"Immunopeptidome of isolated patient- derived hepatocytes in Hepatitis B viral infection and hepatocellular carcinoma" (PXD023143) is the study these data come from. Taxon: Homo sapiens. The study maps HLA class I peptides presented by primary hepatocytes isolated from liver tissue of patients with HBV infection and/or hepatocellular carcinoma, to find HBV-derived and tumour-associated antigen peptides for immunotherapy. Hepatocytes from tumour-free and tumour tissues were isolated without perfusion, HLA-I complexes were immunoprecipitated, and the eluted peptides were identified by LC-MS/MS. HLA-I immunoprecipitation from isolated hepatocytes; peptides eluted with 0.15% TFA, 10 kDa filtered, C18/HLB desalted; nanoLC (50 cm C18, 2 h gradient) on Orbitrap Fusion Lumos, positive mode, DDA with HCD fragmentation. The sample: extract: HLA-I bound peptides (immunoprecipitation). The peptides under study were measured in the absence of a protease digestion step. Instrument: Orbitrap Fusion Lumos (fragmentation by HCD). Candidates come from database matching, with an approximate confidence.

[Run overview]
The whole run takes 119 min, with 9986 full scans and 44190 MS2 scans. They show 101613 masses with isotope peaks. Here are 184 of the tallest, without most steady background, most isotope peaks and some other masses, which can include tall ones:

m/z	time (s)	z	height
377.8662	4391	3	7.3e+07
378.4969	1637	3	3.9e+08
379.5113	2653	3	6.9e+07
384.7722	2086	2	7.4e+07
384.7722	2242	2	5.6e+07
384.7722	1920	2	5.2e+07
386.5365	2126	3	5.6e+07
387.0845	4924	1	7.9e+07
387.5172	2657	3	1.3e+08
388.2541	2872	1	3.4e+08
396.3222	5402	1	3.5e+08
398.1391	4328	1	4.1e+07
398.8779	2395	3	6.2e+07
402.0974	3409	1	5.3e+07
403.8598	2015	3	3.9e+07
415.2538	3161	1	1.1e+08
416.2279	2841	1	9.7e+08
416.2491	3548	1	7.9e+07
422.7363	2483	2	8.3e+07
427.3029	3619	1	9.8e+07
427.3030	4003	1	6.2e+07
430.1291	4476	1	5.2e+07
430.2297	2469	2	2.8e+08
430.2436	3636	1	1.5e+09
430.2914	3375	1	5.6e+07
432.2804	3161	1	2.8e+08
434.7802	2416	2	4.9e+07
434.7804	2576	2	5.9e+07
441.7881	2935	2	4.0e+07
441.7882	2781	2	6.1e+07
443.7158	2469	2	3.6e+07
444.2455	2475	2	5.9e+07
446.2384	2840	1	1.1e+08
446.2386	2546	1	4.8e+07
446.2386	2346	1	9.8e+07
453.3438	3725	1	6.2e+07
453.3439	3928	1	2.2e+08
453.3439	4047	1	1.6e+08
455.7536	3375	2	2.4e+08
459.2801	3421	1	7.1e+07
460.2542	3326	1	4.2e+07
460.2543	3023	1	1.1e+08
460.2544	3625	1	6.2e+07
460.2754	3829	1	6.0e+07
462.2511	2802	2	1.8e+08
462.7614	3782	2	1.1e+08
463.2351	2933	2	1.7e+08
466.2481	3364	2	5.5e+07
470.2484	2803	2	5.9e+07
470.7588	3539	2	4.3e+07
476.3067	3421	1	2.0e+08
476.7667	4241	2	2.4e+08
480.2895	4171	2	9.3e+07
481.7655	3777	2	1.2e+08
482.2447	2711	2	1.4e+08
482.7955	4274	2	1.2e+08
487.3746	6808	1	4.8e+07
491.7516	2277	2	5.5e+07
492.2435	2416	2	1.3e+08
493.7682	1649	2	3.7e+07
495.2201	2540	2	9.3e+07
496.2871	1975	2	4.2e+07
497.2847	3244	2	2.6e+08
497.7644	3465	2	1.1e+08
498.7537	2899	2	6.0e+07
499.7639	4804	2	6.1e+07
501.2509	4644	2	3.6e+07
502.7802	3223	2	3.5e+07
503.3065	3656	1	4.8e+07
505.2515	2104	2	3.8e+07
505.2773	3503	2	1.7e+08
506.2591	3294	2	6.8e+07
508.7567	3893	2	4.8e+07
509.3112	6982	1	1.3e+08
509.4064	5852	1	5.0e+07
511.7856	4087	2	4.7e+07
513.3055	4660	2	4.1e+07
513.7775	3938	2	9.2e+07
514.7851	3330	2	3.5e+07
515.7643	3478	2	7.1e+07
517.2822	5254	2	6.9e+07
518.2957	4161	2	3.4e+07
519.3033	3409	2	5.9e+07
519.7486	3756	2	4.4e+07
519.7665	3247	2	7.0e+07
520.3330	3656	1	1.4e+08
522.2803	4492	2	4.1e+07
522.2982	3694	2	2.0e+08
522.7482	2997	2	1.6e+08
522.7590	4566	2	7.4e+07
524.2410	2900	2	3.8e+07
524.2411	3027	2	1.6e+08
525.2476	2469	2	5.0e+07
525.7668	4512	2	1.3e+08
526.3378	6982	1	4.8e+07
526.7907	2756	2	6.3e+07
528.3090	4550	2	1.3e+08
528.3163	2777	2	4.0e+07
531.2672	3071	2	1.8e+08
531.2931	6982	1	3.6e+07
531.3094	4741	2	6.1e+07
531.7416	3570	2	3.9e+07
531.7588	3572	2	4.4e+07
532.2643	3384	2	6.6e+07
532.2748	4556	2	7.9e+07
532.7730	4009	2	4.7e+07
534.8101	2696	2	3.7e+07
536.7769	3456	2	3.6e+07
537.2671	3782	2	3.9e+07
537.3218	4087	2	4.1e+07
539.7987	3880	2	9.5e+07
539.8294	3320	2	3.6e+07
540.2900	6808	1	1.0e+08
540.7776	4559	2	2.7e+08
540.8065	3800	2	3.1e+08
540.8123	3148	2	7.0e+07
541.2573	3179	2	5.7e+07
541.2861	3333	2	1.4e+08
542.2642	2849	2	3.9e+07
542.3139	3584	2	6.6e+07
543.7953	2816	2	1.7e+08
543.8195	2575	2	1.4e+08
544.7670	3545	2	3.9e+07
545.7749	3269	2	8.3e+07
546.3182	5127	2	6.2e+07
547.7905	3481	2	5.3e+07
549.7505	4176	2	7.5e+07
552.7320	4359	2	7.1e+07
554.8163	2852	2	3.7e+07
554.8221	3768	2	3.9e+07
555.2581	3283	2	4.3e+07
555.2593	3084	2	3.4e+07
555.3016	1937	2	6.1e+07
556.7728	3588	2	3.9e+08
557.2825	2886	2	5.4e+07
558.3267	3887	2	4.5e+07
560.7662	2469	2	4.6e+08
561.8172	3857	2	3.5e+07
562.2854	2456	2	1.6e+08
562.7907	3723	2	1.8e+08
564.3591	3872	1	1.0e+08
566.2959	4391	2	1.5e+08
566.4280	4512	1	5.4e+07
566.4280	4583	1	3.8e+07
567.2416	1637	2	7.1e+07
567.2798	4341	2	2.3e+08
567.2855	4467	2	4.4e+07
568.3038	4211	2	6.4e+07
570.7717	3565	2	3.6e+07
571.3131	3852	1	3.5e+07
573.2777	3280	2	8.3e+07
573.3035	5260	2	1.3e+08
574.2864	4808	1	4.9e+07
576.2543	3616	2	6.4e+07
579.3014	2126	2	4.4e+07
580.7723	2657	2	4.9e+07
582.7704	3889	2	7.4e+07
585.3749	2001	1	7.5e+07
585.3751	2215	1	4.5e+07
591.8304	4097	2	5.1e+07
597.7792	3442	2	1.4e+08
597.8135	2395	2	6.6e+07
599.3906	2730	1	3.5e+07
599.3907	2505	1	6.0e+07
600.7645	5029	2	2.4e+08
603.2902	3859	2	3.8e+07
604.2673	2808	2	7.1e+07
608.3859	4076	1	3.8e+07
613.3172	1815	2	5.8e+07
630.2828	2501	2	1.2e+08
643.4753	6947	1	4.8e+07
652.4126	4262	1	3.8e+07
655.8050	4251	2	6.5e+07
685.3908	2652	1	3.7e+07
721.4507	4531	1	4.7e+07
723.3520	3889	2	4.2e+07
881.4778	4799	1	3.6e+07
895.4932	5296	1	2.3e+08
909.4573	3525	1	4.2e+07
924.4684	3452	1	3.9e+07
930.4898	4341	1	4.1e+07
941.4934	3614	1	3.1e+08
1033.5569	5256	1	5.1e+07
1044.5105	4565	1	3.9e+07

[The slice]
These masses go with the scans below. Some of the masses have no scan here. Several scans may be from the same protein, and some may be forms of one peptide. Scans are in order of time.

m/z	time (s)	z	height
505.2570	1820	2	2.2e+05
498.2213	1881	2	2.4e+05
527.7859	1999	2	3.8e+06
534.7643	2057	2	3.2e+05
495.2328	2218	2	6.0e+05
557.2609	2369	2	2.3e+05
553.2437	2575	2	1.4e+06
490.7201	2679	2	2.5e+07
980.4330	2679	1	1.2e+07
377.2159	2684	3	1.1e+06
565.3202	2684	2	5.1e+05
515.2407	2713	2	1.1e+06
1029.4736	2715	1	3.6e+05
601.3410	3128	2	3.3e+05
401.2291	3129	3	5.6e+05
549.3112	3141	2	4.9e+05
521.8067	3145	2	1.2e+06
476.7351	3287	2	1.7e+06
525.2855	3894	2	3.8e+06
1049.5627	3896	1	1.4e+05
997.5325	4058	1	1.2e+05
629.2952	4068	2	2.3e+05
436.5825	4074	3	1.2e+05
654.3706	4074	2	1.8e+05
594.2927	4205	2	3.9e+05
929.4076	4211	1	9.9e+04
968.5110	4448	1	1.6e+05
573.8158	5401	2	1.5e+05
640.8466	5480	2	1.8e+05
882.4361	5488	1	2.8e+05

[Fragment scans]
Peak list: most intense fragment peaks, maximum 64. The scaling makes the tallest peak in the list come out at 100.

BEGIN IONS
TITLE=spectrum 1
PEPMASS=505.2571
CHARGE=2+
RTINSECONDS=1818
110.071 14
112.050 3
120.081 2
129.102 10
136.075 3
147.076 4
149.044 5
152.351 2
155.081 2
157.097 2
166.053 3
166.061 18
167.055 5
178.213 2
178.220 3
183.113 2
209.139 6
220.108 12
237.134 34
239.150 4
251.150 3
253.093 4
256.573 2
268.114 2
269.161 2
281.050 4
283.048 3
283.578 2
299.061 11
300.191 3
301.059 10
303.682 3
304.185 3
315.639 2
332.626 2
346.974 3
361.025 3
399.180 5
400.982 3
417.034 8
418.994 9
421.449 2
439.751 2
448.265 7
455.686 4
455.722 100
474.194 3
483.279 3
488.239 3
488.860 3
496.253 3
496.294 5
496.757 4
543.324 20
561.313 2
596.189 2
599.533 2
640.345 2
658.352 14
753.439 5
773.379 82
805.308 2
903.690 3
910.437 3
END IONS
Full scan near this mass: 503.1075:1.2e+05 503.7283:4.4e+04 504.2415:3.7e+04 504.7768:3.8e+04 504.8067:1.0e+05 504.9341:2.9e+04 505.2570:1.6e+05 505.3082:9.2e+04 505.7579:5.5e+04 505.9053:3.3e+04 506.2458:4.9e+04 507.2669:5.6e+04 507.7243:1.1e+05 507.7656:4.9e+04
Matches:
1. VHDDSRPAL (prob. 0.99)
Source protein: Nidogen-1 (NID1, P14543)
Annotated peaks: imm(H) 110.07, a2 209.14, b2 237.13, int. HD 253.09, y3 300.19, y8++ 455.72, int. DDSR 474.19, p-H2O++ 496.25, y5 543.32, y6-H2O 640.35, y6 658.35, y7 773.38, y8 910.44

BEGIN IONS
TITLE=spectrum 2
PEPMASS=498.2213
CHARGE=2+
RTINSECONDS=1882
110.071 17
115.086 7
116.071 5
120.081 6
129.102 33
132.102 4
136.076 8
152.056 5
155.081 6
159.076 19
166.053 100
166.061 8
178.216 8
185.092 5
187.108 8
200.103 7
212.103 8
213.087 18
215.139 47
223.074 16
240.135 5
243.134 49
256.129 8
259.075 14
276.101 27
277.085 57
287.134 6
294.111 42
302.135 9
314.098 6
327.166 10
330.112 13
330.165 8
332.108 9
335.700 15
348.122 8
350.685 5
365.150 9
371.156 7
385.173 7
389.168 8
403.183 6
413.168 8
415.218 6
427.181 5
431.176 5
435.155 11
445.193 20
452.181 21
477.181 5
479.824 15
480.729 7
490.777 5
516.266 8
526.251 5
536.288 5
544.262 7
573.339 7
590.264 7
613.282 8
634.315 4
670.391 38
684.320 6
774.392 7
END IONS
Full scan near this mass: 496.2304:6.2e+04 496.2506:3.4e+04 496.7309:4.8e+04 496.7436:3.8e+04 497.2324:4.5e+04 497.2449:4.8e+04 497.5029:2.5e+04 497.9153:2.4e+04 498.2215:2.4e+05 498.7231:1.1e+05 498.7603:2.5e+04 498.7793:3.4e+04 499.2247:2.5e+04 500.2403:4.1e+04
Matches:
1. LESDVSAQM(ox) (prob. 0.99)
Source protein: Fibrinogen beta chain (FGB, P02675)
Annotated peaks: int. SA 159.08, y1 166.05, int. VS 187.11, int. AQ 200.10, a2 215.14, b2 243.13, y2-H2O 276.10, y2-NH3 277.09, int. SAQ 287.13, y2 294.11, int. SDV 302.14, int. ESD-H2O 314.10, b3 330.17, int. ESD 332.11, y3-NH3 348.12, y3 365.15, int. SDVS 389.17, b4-H2O 427.18, int. ESDV 431.18, y4-NH3 435.16, b4 445.19, y4 452.18, a5 516.27, b5-H2O 526.25, b5 544.26, b6-H2O 613.28, b7-H2O 684.32

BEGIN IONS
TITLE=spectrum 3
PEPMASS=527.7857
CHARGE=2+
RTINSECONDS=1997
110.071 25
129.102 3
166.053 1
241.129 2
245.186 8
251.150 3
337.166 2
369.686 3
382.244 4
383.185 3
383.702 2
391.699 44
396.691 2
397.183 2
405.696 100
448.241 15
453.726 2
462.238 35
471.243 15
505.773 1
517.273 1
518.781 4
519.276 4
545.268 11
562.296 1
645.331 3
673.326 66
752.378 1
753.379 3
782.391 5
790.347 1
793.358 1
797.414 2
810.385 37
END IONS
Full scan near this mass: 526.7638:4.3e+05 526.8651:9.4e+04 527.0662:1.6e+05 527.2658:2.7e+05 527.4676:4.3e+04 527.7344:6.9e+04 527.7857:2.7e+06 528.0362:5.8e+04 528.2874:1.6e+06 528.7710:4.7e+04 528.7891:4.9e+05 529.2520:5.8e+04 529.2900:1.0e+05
Matches:
1. TRSAEQHLI (prob. 0.99)
Source protein: Bifunctional UDP-N-acetylglucosamine 2-epimerase/N-acetylmannosamine kinase (GNE, Q9Y223)
Annotated peaks: imm(H) 110.07, b2-NH3 241.13, y2 245.19, int. HL 251.15, b6++ 337.17, y3 382.24, b7-H2O++ 396.69, b7-NH3++ 397.18, b7++ 405.70, b8-NH3++ 453.73, b8++ 462.24, a5 517.27, p-H2O++ 518.78, p-NH3++ 519.28, b5 545.27, a6 645.33, b6 673.33, a7 782.39, b7-NH3 793.36, y7 797.41, b7 810.39

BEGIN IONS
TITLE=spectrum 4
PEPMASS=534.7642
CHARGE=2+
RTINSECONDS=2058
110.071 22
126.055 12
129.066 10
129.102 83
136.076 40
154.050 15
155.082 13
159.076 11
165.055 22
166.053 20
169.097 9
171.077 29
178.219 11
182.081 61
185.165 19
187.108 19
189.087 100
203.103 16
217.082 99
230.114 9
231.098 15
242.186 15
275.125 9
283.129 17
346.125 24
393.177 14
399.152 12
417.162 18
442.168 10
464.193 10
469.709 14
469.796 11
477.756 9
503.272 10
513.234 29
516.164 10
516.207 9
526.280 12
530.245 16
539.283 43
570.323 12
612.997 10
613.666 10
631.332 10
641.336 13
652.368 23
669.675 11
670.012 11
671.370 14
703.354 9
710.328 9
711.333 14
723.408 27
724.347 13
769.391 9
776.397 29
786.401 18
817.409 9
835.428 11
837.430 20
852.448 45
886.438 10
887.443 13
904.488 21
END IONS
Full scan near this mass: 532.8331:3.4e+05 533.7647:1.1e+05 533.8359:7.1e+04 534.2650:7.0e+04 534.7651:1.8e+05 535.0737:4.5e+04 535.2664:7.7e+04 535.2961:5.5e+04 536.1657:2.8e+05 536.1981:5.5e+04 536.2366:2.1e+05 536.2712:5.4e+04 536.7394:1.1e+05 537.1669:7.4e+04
Matches:
1. SEEAIKQTY (prob. 0.99)
Source protein: Low-density lipoprotein receptor-related protein 5 (LRP5, O75197)
Annotated peaks: imm(Y) 136.08, y1 182.08, a2 189.09, b2 217.08, int. QT 230.11, int. IK 242.19, y2 283.13, b3 346.13, y3-H2O 393.18, b4-H2O 399.15, b4 417.16, b5 530.25, y4 539.28, y5 652.37, y6 723.41, b7 786.40, y7-NH3 835.43, y7 852.45, b8 887.44

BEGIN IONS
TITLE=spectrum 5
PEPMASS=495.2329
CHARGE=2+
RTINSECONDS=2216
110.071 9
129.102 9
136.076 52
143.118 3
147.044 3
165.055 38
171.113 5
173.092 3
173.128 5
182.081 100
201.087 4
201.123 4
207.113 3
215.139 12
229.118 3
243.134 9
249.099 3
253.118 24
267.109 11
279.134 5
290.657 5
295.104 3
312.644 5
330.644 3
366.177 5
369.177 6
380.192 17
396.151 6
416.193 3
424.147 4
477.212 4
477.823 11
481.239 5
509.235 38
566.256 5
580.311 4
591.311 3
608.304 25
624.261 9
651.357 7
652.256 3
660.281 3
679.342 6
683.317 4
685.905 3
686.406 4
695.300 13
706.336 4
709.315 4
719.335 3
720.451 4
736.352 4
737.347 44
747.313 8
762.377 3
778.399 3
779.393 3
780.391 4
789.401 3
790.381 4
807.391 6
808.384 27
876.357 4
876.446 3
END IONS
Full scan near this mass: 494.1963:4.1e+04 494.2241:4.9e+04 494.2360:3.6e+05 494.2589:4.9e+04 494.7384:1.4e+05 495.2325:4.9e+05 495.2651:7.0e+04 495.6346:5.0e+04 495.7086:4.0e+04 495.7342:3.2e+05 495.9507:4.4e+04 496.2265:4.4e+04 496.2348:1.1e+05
Matches:
1. IEHEVEAY (prob. 0.99)
Source protein: Dynamin-3 (DNM3, Q9UQ16)
Annotated peaks: imm(H) 110.07, imm(Y) 136.08, int. EA-CO 173.09, y1 182.08, int. EA 201.09, int. EV-CO 201.12, a2 215.14, int. EV 229.12, b2 243.13, int. EH-H2O 249.10, y2 253.12, int. EH 267.11, int. HEV 366.18, b6++ 369.18, b3 380.19, int. EHE 396.15, a4 481.24, b4 509.24, a5 580.31, b5 608.30, b6-H2O 719.34, b6 737.35, a7 780.39, b7 808.38

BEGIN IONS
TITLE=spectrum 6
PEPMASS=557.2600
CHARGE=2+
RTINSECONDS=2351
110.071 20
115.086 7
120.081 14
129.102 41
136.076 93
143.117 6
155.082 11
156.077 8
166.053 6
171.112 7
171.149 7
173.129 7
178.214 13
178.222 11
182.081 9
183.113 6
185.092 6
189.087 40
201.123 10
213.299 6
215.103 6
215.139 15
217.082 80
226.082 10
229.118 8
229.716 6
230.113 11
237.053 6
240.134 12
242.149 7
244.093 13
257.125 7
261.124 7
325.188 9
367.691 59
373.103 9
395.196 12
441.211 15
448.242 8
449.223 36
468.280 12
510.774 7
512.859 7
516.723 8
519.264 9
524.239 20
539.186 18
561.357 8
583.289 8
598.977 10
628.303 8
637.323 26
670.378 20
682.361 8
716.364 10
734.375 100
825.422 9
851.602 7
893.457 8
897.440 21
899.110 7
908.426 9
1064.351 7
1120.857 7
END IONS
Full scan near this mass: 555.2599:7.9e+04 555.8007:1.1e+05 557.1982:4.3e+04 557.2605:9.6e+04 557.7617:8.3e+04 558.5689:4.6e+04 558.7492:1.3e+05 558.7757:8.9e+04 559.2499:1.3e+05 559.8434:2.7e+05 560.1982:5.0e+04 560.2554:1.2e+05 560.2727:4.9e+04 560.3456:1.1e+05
Matches:
1. SEYPLEKTM(ox) (prob. 0.99)
Source protein: Ecto-NOX disulfide-thiol exchanger 2 (ENOX2, Q16206)
Annotated peaks: imm(Y) 136.08, y1 166.05, a2 189.09, b2 217.08, int. YP 261.12, y6++ 367.69, y3 395.20, y7++ 449.22, int. PLEK 468.28, y4 524.24, y5 637.32, y6-CH4SO 670.38, y6-H2O 716.36, y6 734.38, y7 897.44

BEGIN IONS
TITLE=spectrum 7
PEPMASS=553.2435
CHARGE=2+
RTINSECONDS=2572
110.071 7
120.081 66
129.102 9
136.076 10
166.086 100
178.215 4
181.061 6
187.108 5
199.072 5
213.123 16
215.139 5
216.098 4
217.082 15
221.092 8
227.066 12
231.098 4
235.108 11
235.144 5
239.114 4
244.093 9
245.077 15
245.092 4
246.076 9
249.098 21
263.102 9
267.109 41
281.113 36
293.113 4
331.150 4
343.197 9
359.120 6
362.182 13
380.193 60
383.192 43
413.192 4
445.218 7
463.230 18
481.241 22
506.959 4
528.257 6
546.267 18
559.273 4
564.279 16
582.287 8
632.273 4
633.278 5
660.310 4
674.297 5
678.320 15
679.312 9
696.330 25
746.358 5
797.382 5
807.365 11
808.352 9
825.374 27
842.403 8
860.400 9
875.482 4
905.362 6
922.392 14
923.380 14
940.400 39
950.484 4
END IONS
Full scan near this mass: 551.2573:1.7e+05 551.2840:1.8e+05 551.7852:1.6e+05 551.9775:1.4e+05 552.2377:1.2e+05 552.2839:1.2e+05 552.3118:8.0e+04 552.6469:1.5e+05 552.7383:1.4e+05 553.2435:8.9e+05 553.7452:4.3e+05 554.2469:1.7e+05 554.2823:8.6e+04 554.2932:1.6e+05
Matches:
1. EHITTNEDF (prob. 0.99)
Source protein: Protein phosphatase 1B (PPM1B, O75688)
Annotated peaks: imm(H) 110.07, imm(F) 120.08, y1 166.09, int. IT 215.14, int. TN 216.10, int. ED-CO 217.08, int. ED-H2O 227.07, a2 239.11, int. NE 244.09, int. ED 245.08, b2-H2O 249.10, y2-H2O 263.10, b2 267.11, y2 281.11, int. NED 359.12, b3-H2O 362.18, b3 380.19, b7++ 413.19, b4-H2O 463.23, b4 481.24, b5-H2O 564.28, b5 582.29, b6-H2O 678.32, b6 696.33, a7 797.38, b7-H2O 807.37, b7-NH3 808.35, b7 825.37, b8-H2O 922.39, b8-NH3 923.38, b8 940.40

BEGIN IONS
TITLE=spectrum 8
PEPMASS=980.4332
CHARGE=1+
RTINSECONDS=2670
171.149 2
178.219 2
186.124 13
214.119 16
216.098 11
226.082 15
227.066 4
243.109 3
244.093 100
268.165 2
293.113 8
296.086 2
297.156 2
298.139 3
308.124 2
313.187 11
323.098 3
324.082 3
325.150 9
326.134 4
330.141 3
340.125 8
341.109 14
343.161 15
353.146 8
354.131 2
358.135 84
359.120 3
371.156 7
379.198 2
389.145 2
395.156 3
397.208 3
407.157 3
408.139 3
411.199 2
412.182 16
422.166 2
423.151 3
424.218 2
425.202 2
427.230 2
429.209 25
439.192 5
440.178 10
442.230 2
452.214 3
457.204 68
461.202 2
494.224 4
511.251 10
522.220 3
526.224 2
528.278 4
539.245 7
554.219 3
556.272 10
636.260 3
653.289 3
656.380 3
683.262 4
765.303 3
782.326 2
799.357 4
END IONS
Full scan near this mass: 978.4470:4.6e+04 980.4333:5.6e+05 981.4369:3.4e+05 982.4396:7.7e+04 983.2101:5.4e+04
Matches:
1. NENVVNEY (prob. 0.99)
Source protein: Fibrinogen beta chain (FGB, P02675)
Annotated peaks: int. NV-CO 186.12, int. NV 214.12, a2 216.10, b2 244.09, y2-H2O 293.11, int. NVV 313.19, int. ENV-H2O 325.15, a3 330.14, int. ENV 343.16, b3 358.14, y3-H2O 407.16, int. NVVN 427.23, a4 429.21, b4-H2O 439.19, b4-NH3 440.18, int. ENVV 442.23, b4 457.20, a5 528.28, b5-NH3 539.25, b5 556.27, b6-NH3 653.29, b7-NH3 782.33, b7 799.36

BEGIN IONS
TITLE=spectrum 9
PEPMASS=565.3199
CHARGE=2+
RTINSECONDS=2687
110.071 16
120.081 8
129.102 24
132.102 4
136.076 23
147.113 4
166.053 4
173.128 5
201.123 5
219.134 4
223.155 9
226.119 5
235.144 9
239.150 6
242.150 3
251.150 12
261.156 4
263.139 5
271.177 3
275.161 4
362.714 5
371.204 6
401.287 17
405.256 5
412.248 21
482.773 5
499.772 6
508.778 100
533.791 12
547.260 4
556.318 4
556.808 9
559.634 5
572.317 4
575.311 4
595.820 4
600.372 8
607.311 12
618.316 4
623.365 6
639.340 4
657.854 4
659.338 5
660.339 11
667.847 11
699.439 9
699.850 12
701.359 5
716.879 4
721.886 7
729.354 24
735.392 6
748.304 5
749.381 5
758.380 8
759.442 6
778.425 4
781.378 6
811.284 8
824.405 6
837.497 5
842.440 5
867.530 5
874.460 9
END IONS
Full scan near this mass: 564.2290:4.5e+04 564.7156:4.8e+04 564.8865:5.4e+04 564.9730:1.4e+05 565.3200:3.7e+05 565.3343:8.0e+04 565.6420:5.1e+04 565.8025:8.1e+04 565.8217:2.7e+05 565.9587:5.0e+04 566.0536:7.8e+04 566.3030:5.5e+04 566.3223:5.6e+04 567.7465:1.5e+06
Matches:
1. VRDQTELRL (prob. 0.99)
Source protein: Interleukin-1 receptor-associated kinase 1 (IRAK1, P51617)
Annotated peaks: y1 132.10, b2-NH3 239.15, y2-NH3 271.18, b3 371.20, y3 401.29, b8++ 499.77, p-H2O++ 556.32, p-NH3++ 556.81, a6 701.36, b6 729.35, y6 759.44, b7 842.44, y7 874.46

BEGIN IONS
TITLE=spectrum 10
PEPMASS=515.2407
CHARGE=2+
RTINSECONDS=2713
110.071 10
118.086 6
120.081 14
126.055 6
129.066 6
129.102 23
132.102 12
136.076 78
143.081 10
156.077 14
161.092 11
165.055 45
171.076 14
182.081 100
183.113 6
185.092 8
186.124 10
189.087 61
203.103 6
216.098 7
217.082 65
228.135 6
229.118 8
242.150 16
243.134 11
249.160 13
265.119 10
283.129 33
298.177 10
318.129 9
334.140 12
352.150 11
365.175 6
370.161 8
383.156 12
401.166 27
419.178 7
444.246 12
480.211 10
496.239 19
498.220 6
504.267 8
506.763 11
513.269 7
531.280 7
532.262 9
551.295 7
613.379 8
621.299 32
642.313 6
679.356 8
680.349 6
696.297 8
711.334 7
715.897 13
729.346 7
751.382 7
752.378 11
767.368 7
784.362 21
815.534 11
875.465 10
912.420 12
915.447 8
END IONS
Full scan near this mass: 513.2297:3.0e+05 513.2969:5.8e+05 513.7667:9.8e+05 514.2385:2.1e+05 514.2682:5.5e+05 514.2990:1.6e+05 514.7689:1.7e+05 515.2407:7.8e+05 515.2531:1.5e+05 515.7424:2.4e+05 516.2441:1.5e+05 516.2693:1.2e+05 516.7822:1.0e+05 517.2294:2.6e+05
Matches:
1. SETTLQSTY (prob. 0.99)
Source protein: A-kinase anchor protein 8-like (AKAP8L, Q9ULX6)
Annotated peaks: imm(Y) 136.08, y1 182.08, int. TT-H2O 185.09, a2 189.09, int. TT 203.10, int. QS 216.10, b2 217.08, int. LQ 242.15, y2-H2O 265.12, y2 283.13, b3 318.13, y3-H2O 352.15, y3 370.16, b4-H2O 401.17, b4 419.18, int. TTLQ 444.25, y4-H2O 480.21, y4 498.22, a5 504.27, b5 532.26, b6-H2O 642.31, b7-H2O 729.35

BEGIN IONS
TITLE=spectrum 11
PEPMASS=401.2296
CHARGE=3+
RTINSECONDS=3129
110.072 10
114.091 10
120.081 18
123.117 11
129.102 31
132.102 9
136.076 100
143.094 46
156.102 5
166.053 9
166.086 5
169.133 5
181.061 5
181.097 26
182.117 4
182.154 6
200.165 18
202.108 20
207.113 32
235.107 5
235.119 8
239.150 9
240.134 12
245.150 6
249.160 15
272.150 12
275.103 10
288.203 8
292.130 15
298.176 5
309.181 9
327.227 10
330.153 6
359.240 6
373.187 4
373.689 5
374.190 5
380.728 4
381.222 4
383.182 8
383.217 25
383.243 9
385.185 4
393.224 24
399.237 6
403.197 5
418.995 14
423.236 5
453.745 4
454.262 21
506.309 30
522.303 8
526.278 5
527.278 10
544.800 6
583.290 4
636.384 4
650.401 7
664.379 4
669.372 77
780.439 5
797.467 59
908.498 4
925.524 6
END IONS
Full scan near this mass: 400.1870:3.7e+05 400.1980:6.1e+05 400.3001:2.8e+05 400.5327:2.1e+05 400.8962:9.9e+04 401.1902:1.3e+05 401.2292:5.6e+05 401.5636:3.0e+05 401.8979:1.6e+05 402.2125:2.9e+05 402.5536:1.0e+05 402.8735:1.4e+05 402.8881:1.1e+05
Matches:
1. IYQKYIARF (prob. 0.99)
Source protein: Zinc finger protein castor homolog 1 (CASZ1, Q86V15)
Annotated peaks: imm(F) 120.08, imm(Y) 136.08, y1 166.09, a2 249.16, int. YQ 292.13, y7+++ 309.18, y3 393.22, y6++ 399.24, y4 506.31, y8++ 544.80, int. YQKY 583.29, y5 669.37, y6-NH3 780.44, y6 797.47, y7-NH3 908.50, y7 925.52

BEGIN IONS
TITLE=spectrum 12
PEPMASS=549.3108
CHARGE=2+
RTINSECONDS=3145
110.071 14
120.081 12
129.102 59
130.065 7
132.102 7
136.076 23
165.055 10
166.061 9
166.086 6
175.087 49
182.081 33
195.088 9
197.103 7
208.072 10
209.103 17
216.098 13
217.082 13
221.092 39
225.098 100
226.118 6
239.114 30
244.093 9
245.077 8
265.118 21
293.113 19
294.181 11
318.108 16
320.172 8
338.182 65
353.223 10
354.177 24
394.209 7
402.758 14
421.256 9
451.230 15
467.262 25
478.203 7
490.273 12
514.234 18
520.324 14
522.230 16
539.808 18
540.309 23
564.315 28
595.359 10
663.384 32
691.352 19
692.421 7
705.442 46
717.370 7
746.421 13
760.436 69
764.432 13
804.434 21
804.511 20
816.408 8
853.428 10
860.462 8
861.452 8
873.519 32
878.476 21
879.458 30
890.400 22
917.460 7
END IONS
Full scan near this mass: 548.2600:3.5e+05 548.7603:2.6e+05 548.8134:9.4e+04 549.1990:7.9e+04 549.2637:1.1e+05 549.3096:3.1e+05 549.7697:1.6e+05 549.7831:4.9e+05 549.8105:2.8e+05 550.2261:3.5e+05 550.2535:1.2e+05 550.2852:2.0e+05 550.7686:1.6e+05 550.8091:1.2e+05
Matches:
1. SHLPQQLKF (prob. 0.99)
Source protein: TLE family member 5 (TLE5, Q08117)
Annotated peaks: imm(H) 110.07, imm(F) 120.08, y1 166.09, a2 197.10, b2 225.10, y2 294.18, b3-H2O 320.17, b3 338.18, int. PQQ 354.18, b7-NH3++ 394.21, int. LPQQ 467.26, p-H2O++ 540.31, int. PQQLK 595.36, y5 663.38, b6 691.35, y6 760.44, b7 804.43, y7 873.52
Probably mixed in: EYVGKVFRV [z=2] - b2 293.11, y3 421.26, y4 520.32, y6 705.44, y7 804.51

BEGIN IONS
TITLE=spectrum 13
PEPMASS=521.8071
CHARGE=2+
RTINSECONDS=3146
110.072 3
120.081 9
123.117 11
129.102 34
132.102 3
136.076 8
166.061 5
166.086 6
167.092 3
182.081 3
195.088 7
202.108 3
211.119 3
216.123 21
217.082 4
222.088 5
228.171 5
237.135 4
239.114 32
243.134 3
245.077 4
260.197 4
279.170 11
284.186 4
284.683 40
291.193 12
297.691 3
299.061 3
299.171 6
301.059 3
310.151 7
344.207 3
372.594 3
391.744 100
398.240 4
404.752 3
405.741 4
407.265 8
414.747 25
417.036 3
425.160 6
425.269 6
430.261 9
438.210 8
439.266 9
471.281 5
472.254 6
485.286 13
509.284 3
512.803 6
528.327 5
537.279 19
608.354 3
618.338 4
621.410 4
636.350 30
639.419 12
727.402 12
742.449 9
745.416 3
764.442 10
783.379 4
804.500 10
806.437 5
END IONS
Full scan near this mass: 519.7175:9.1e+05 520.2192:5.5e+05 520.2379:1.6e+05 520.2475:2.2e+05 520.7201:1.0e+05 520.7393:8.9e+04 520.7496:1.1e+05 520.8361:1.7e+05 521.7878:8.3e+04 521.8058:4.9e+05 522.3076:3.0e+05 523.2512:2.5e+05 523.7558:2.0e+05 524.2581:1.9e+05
Matches:
1. THAQVVKIF (prob. 0.99)
Source protein: Membrane-associated guanylate kinase, WW and PDZ domain-containing protein 1 (MAGI1, Q96QZ7)
Annotated peaks: imm(H) 110.07, imm(F) 120.08, y1 166.09, a2 211.12, b2 239.11, y2 279.17, int. AQV 299.17, b3 310.15, int. AQVV 398.24, y3 407.27, b8-H2O++ 430.26, b4 438.21, b8++ 439.27, y8++ 471.28, a5 509.28, p-H2O++ 512.80, b5 537.28, a6 608.35, b6-H2O 618.34, b6 636.35, b7 764.44, y7 804.50

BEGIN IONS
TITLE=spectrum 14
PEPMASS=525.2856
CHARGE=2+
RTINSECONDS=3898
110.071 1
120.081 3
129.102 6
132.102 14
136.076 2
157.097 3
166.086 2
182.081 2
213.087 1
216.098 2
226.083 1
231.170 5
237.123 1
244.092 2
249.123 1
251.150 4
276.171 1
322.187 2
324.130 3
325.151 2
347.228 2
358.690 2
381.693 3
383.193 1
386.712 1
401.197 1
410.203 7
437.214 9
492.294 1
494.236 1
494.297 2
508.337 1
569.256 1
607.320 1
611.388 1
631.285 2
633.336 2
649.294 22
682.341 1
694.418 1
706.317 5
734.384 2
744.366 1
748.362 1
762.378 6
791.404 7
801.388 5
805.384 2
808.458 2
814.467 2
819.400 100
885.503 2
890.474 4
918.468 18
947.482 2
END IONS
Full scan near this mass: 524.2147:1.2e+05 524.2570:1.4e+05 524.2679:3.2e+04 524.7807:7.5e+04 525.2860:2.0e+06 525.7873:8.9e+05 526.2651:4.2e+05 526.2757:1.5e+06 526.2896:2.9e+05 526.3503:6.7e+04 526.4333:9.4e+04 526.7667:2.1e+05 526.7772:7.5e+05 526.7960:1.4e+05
Matches:
1. LHADPDLGVL (prob. 0.99)
Source protein: Fibrinogen beta chain (FGB, P02675)
Annotated peaks: imm(H) 110.07, int. GV-CO 129.10, y1 132.10, int. GV 157.10, int. DP 213.09, y2 231.17, b2 251.15, b3 322.19, int. HAD 324.13, b6++ 325.15, b7++ 381.69, int. PDLG 383.19, b8-H2O++ 401.20, b8++ 410.20, b4 437.21, b6-H2O 631.29, b6 649.29, a7 734.38, b7-H2O 744.37, b7 762.38, a8 791.40, b8-H2O 801.39, b8 819.40, a9 890.47, b9 918.47
Probably mixed in: NENSLFKSL [z=2] - b2 244.09, y3 347.23, y4 494.30, y6 694.42, y7 808.46

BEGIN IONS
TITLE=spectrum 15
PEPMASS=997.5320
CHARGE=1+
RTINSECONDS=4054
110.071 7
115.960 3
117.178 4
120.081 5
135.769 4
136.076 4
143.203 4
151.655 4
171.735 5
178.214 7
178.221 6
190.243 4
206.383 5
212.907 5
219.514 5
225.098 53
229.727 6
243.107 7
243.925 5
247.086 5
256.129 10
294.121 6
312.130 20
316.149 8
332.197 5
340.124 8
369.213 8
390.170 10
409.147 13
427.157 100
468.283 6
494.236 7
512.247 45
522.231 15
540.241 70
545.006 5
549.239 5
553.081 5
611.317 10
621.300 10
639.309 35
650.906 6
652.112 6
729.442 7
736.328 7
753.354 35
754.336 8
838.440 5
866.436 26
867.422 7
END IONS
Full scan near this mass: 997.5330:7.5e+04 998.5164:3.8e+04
Matches:
1. SHSDIVNLI (prob. 0.99)
Source protein: Membrane-associated guanylate kinase, WW and PDZ domain-containing protein 1 (MAGI1, Q96QZ7)
Annotated peaks: imm(H) 110.07, b2 225.10, b3 312.13, int. SDI 316.15, int. HSD 340.12, b4-H2O 409.15, b4 427.16, a5 512.25, b5-H2O 522.23, b5 540.24, a6 611.32, b6-H2O 621.30, b6 639.31, b7-NH3 736.33, b7 753.35, a8 838.44, b8 866.44

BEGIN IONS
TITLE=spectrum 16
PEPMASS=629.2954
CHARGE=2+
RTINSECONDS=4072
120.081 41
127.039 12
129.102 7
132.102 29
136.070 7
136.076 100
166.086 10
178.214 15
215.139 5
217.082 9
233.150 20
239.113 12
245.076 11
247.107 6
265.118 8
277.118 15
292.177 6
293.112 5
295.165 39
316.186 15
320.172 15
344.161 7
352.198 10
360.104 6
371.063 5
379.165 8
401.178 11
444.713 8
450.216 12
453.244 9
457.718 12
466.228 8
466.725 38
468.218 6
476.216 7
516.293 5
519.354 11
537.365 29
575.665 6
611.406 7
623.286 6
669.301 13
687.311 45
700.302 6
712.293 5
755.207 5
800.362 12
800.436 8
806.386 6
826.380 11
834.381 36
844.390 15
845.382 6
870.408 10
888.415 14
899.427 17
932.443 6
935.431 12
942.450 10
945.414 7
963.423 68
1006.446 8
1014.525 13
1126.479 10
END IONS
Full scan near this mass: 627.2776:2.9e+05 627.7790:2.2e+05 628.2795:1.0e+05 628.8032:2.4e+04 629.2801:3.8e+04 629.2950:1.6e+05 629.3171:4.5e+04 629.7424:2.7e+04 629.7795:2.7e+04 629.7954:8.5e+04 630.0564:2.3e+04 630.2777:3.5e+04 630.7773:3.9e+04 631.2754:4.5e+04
Matches:
1. THLTSM(ox)FEYL (prob. 0.99)
Source protein: Cyclin-dependent kinase 9 (CDK9, P50750)
Annotated peaks: imm(F) 120.08, y1 132.10, imm(Y) 136.08, int. LT 215.14, b2 239.11, int. EY-CO 265.12, int. FE 277.12, int. EY 293.11, y2 295.17, b6++ 344.16, b3 352.20, b4 453.24, b6-H2O 669.30, b6 687.31, y5-H2O 700.30, a7 806.39, b7 834.38, b8-CH4SO 899.43, a8 935.43, b8-H2O 945.41, b8 963.42, b9 1126.48

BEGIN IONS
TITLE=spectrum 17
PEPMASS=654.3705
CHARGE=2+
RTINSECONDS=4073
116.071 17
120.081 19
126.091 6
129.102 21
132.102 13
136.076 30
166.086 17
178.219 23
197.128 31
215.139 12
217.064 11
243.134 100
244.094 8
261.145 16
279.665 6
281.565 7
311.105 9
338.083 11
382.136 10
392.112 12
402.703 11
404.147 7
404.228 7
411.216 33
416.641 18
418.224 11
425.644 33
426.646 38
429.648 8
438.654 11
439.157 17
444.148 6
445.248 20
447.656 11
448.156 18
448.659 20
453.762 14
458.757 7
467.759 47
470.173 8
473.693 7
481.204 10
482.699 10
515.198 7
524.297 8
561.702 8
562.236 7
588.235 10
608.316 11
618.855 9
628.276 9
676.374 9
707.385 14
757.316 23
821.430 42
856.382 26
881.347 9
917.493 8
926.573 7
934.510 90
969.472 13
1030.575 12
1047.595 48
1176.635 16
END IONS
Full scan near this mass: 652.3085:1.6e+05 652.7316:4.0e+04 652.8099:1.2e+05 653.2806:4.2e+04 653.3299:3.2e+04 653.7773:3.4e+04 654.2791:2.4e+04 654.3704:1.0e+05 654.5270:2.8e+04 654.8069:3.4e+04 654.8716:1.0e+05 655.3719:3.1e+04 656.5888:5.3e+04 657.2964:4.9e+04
Matches:
1. KHENVVNLIEI (prob. 0.99)
Source protein: Cyclin-dependent kinase 9 (CDK9, P50750)
Annotated peaks: y1 132.10, y2-H2O 243.13, int. EN 244.09, y2 261.15, b7-NH3++ 402.70, b7++ 411.22, b8-H2O++ 458.76, b8++ 467.76, b9++ 524.30, b5 608.32, b6 707.39, b7 821.43, b8-NH3 917.49, b8 934.51, b9-NH3 1030.58, b9 1047.60, b10 1176.64

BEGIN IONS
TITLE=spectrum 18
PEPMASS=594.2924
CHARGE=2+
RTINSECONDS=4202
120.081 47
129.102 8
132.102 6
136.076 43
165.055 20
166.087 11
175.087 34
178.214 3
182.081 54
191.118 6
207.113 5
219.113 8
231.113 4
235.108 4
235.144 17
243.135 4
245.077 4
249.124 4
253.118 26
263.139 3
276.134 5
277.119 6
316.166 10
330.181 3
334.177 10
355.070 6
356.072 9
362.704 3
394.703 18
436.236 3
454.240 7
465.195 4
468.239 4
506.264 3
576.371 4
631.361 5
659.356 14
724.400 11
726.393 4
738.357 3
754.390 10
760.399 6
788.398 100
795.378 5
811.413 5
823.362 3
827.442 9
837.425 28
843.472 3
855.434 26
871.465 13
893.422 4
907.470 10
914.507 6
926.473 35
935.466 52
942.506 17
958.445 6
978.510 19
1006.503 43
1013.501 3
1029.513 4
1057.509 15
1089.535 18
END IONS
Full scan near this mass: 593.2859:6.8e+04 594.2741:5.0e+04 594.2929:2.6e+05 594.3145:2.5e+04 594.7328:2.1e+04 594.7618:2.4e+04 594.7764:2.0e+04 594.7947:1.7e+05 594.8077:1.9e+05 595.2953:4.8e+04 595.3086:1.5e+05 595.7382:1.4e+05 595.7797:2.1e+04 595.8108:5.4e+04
Matches:
1. M(ox)ERLIEFAY (prob. 0.99)
Source protein: Kelch-like ECH-associated protein 1 (KEAP1, Q14145)
Annotated peaks: imm(F) 120.08, imm(Y) 136.08, y1 182.08, int. FA-CO 191.12, int. FA 219.11, y2-H2O 235.11, int. IE 243.14, int. EF-CO 249.12, y2 253.12, int. EF 277.12, b5++ 330.18, b6++ 394.70, b7++ 468.24, a5 631.36, b5 659.36, b6-CH4SO 724.40, a6 760.40, b6 788.40, b7-CH4SO 871.47, a7 907.47, b7 935.47, b8-CH4SO 942.51, a8 978.51, b8 1006.50

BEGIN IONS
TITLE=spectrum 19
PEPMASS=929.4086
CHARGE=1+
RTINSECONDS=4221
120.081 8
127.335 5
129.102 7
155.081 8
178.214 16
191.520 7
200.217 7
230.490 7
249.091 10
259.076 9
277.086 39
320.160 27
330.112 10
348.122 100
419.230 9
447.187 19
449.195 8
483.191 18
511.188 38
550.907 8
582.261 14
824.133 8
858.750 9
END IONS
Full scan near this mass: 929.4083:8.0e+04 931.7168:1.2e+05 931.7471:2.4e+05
Matches:
1. M(ox)EAYVPGF (prob. 0.99)
Source protein: CUE domain-containing protein 2 (CUEDC2, Q9H467)
Annotated peaks: imm(F) 120.08, int. PG 155.08, a2 249.09, b2 277.09, y3 320.16, b3 348.12, y4 419.23, b4-CH4SO 447.19, a4 483.19, b4 511.19

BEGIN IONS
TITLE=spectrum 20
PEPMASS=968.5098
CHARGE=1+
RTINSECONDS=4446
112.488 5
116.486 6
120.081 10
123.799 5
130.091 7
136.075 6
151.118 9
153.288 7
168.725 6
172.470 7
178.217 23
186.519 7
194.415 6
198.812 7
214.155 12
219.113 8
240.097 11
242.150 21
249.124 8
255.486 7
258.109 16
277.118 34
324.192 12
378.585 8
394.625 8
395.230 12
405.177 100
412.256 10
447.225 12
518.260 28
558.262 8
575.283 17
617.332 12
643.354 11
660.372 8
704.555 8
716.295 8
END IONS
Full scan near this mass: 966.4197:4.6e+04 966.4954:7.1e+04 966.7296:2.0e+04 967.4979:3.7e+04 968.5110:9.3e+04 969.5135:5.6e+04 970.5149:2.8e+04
Matches:
1. FEQIVAVY (prob. 0.98)
Source protein: Ecto-NOX disulfide-thiol exchanger 2 (ENOX2, Q16206)
Annotated peaks: imm(F) 120.08, imm(Y) 136.08, int. QI-CO 214.16, int. EQ-H2O 240.10, int. QI 242.15, a2 249.12, int. EQ 258.11, b2 277.12, b3 405.18, int. QIVA 412.26, b4 518.26, b5 617.33

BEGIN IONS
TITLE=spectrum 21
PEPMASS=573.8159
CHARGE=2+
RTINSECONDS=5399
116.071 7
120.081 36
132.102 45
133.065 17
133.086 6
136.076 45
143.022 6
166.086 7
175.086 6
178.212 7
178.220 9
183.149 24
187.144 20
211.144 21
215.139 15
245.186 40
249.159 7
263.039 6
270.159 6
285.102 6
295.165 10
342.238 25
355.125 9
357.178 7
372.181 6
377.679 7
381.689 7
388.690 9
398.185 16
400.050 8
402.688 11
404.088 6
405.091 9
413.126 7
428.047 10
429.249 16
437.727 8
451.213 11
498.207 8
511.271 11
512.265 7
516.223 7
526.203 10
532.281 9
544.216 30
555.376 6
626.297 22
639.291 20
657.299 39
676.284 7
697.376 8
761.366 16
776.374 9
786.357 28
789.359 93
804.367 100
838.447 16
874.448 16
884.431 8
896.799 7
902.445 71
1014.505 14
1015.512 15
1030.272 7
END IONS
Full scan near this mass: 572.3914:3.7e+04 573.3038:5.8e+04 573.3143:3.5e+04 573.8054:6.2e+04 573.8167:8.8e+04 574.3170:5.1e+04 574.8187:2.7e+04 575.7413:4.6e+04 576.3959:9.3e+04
Matches:
1. M(ox)HLIDYLLL (prob. 0.99)
Source protein: Kallistatin (SERPINA4, P29622)
Annotated peaks: y1 132.10, imm(Y) 136.08, y2 245.19, b2 285.10, b3 398.19, b4 511.27, b5 626.30, a6 761.37, b6 789.36, b7-CH4SO 838.45, a7 874.45, b7-H2O 884.43, b7 902.45

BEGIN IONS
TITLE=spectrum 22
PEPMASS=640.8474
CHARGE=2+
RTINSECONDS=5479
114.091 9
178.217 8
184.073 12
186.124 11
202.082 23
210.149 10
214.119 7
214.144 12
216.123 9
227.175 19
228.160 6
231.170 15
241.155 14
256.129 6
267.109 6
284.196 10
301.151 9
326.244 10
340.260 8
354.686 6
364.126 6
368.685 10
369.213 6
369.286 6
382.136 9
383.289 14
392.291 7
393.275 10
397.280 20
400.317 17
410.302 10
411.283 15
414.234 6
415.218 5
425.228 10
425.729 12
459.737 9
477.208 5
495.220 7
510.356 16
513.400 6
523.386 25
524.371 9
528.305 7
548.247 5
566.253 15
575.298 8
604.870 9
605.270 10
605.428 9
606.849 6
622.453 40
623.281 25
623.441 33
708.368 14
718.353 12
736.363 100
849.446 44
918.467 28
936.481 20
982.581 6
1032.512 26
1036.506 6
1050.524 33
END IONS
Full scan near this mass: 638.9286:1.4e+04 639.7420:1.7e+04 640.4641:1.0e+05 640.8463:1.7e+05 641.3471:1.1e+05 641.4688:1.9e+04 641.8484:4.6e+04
Matches:
1. EHDLAGLLSNVL (prob. 0.99)
Source protein: Cyclin-dependent kinase 9 (CDK9, P50750)
Annotated peaks: y1-H2O 114.09, int. SN-H2O 184.07, int. NV-CO 186.12, int. SN 202.08, int. NV 214.12, int. LL 227.18, y2 231.17, b2 267.11, int. GLL 284.20, int. SNV 301.15, b3-H2O 364.13, b7++ 368.69, b3 382.14, y4-H2O 414.23, y4-NH3 415.22, b8++ 425.23, b9-H2O++ 459.74, b4-H2O 477.21, b4 495.22, y5-NH3 528.31, b5-H2O 548.25, b5 566.25, b11++ 575.30, b6-H2O 605.27, b6 623.28, a7 708.37, b7-H2O 718.35, b7 736.36, b8 849.45, b9-H2O 918.47, b9 936.48, b10-H2O 1032.51, b10 1050.52

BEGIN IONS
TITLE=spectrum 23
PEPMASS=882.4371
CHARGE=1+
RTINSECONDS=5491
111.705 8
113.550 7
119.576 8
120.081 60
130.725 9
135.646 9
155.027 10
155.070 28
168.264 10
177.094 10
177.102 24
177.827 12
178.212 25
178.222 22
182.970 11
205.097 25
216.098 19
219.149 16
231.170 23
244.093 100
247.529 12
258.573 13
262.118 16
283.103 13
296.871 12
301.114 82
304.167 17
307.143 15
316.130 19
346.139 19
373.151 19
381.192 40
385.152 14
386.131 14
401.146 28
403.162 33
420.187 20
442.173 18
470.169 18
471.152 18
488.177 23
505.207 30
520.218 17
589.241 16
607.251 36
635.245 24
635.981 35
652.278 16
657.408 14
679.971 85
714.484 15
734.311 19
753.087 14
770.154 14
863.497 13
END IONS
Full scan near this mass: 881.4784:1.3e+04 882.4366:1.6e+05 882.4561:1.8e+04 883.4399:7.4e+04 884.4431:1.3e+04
Matches:
1. NEGFGFVI (prob. 0.85)
2. NEGFGFVL (prob. 0.15)
Source protein: Membrane-associated guanylate kinase, WW and PDZ domain-containing protein 1 (MAGI1, Q96QZ7) (or a close relative)
Annotated peaks (top candidate): imm(F) 120.08, a2 216.10, y2 231.17, b2 244.09, int. GFG 262.12, b3 301.11, int. GFV 304.17, b5-NH3 488.18, b5 505.21, b6-NH3 635.25, b6 652.28, b7-NH3 734.31

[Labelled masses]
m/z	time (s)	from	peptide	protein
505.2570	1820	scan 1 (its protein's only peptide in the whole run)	VHDDSRPAL	NID1 (rests on one peptide)
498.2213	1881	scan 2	LESDVSAQM(ox)	FGB
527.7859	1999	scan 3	TRSAEQHLI	GNE
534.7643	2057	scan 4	SEEAIKQTY	LRP5
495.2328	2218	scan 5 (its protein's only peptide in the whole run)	IEHEVEAY	DNM3 (rests on one peptide)
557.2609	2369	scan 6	SEYPLEKTM(ox)	ENOX2
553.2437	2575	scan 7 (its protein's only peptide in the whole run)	EHITTNEDF	PPM1B (rests on one peptide)
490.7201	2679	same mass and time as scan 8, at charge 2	NENVVNEY	FGB
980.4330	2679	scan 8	NENVVNEY	FGB
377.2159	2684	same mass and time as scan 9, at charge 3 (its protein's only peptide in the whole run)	VRDQTELRL	IRAK1 (rests on one peptide)
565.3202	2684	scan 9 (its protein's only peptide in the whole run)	VRDQTELRL	IRAK1 (rests on one peptide)
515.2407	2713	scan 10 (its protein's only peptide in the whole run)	SETTLQSTY	AKAP8L (rests on one peptide)
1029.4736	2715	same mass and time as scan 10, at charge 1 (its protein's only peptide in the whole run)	SETTLQSTY	AKAP8L (rests on one peptide)
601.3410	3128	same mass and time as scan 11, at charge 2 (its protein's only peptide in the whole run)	IYQKYIARF	CASZ1 (rests on one peptide)
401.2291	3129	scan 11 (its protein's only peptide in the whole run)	IYQKYIARF	CASZ1 (rests on one peptide)
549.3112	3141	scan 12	SHLPQQLKF	TLE5
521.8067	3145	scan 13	THAQVVKIF	MAGI1
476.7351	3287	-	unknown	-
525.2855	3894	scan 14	LHADPDLGVL	FGB
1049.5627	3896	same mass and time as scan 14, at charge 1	LHADPDLGVL	FGB
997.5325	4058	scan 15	SHSDIVNLI	MAGI1
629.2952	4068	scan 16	THLTSM(ox)FEYL	CDK9
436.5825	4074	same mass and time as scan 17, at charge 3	KHENVVNLIEI	CDK9
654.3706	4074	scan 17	KHENVVNLIEI	CDK9
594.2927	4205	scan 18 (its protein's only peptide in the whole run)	M(ox)ERLIEFAY	KEAP1 (rests on one peptide)
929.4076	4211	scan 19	M(ox)EAYVPGF	CUEDC2
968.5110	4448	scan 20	FEQIVAVY	ENOX2
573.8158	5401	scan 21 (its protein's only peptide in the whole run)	M(ox)HLIDYLLL	SERPINA4 (rests on one peptide)
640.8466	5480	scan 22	EHDLAGLLSNVL	CDK9
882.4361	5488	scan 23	NEGFGFVI	MAGI1 (or a close relative)

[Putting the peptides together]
- Scans 2, 8 and 14: 3 peptides of Fibrinogen beta chain (FGB, P02675). These scans cover residues 96-105, 165-172 and 212-220 of its 491 residues.
- Scans 6 and 20: 2 peptides of Ecto-NOX disulfide-thiol exchanger 2 (ENOX2, Q16206). These scans cover residues 332-339 and 516-524 of its 610 residues.
- Scans 13, 15 and 23: 3 peptides of Membrane-associated guanylate kinase, WW and PDZ domain-containing protein 1 (MAGI1, Q96QZ7). These scans cover residues 531-539, 1006-1013 and 1071-1079 of its 1491 residues. 1 of the peptides could also come from a close relative.
- Scans 16, 17 and 22: 3 peptides of Cyclin-dependent kinase 9 (CDK9, P50750). These scans cover residues 74-84, 107-118 and 330-339 of its 372 residues.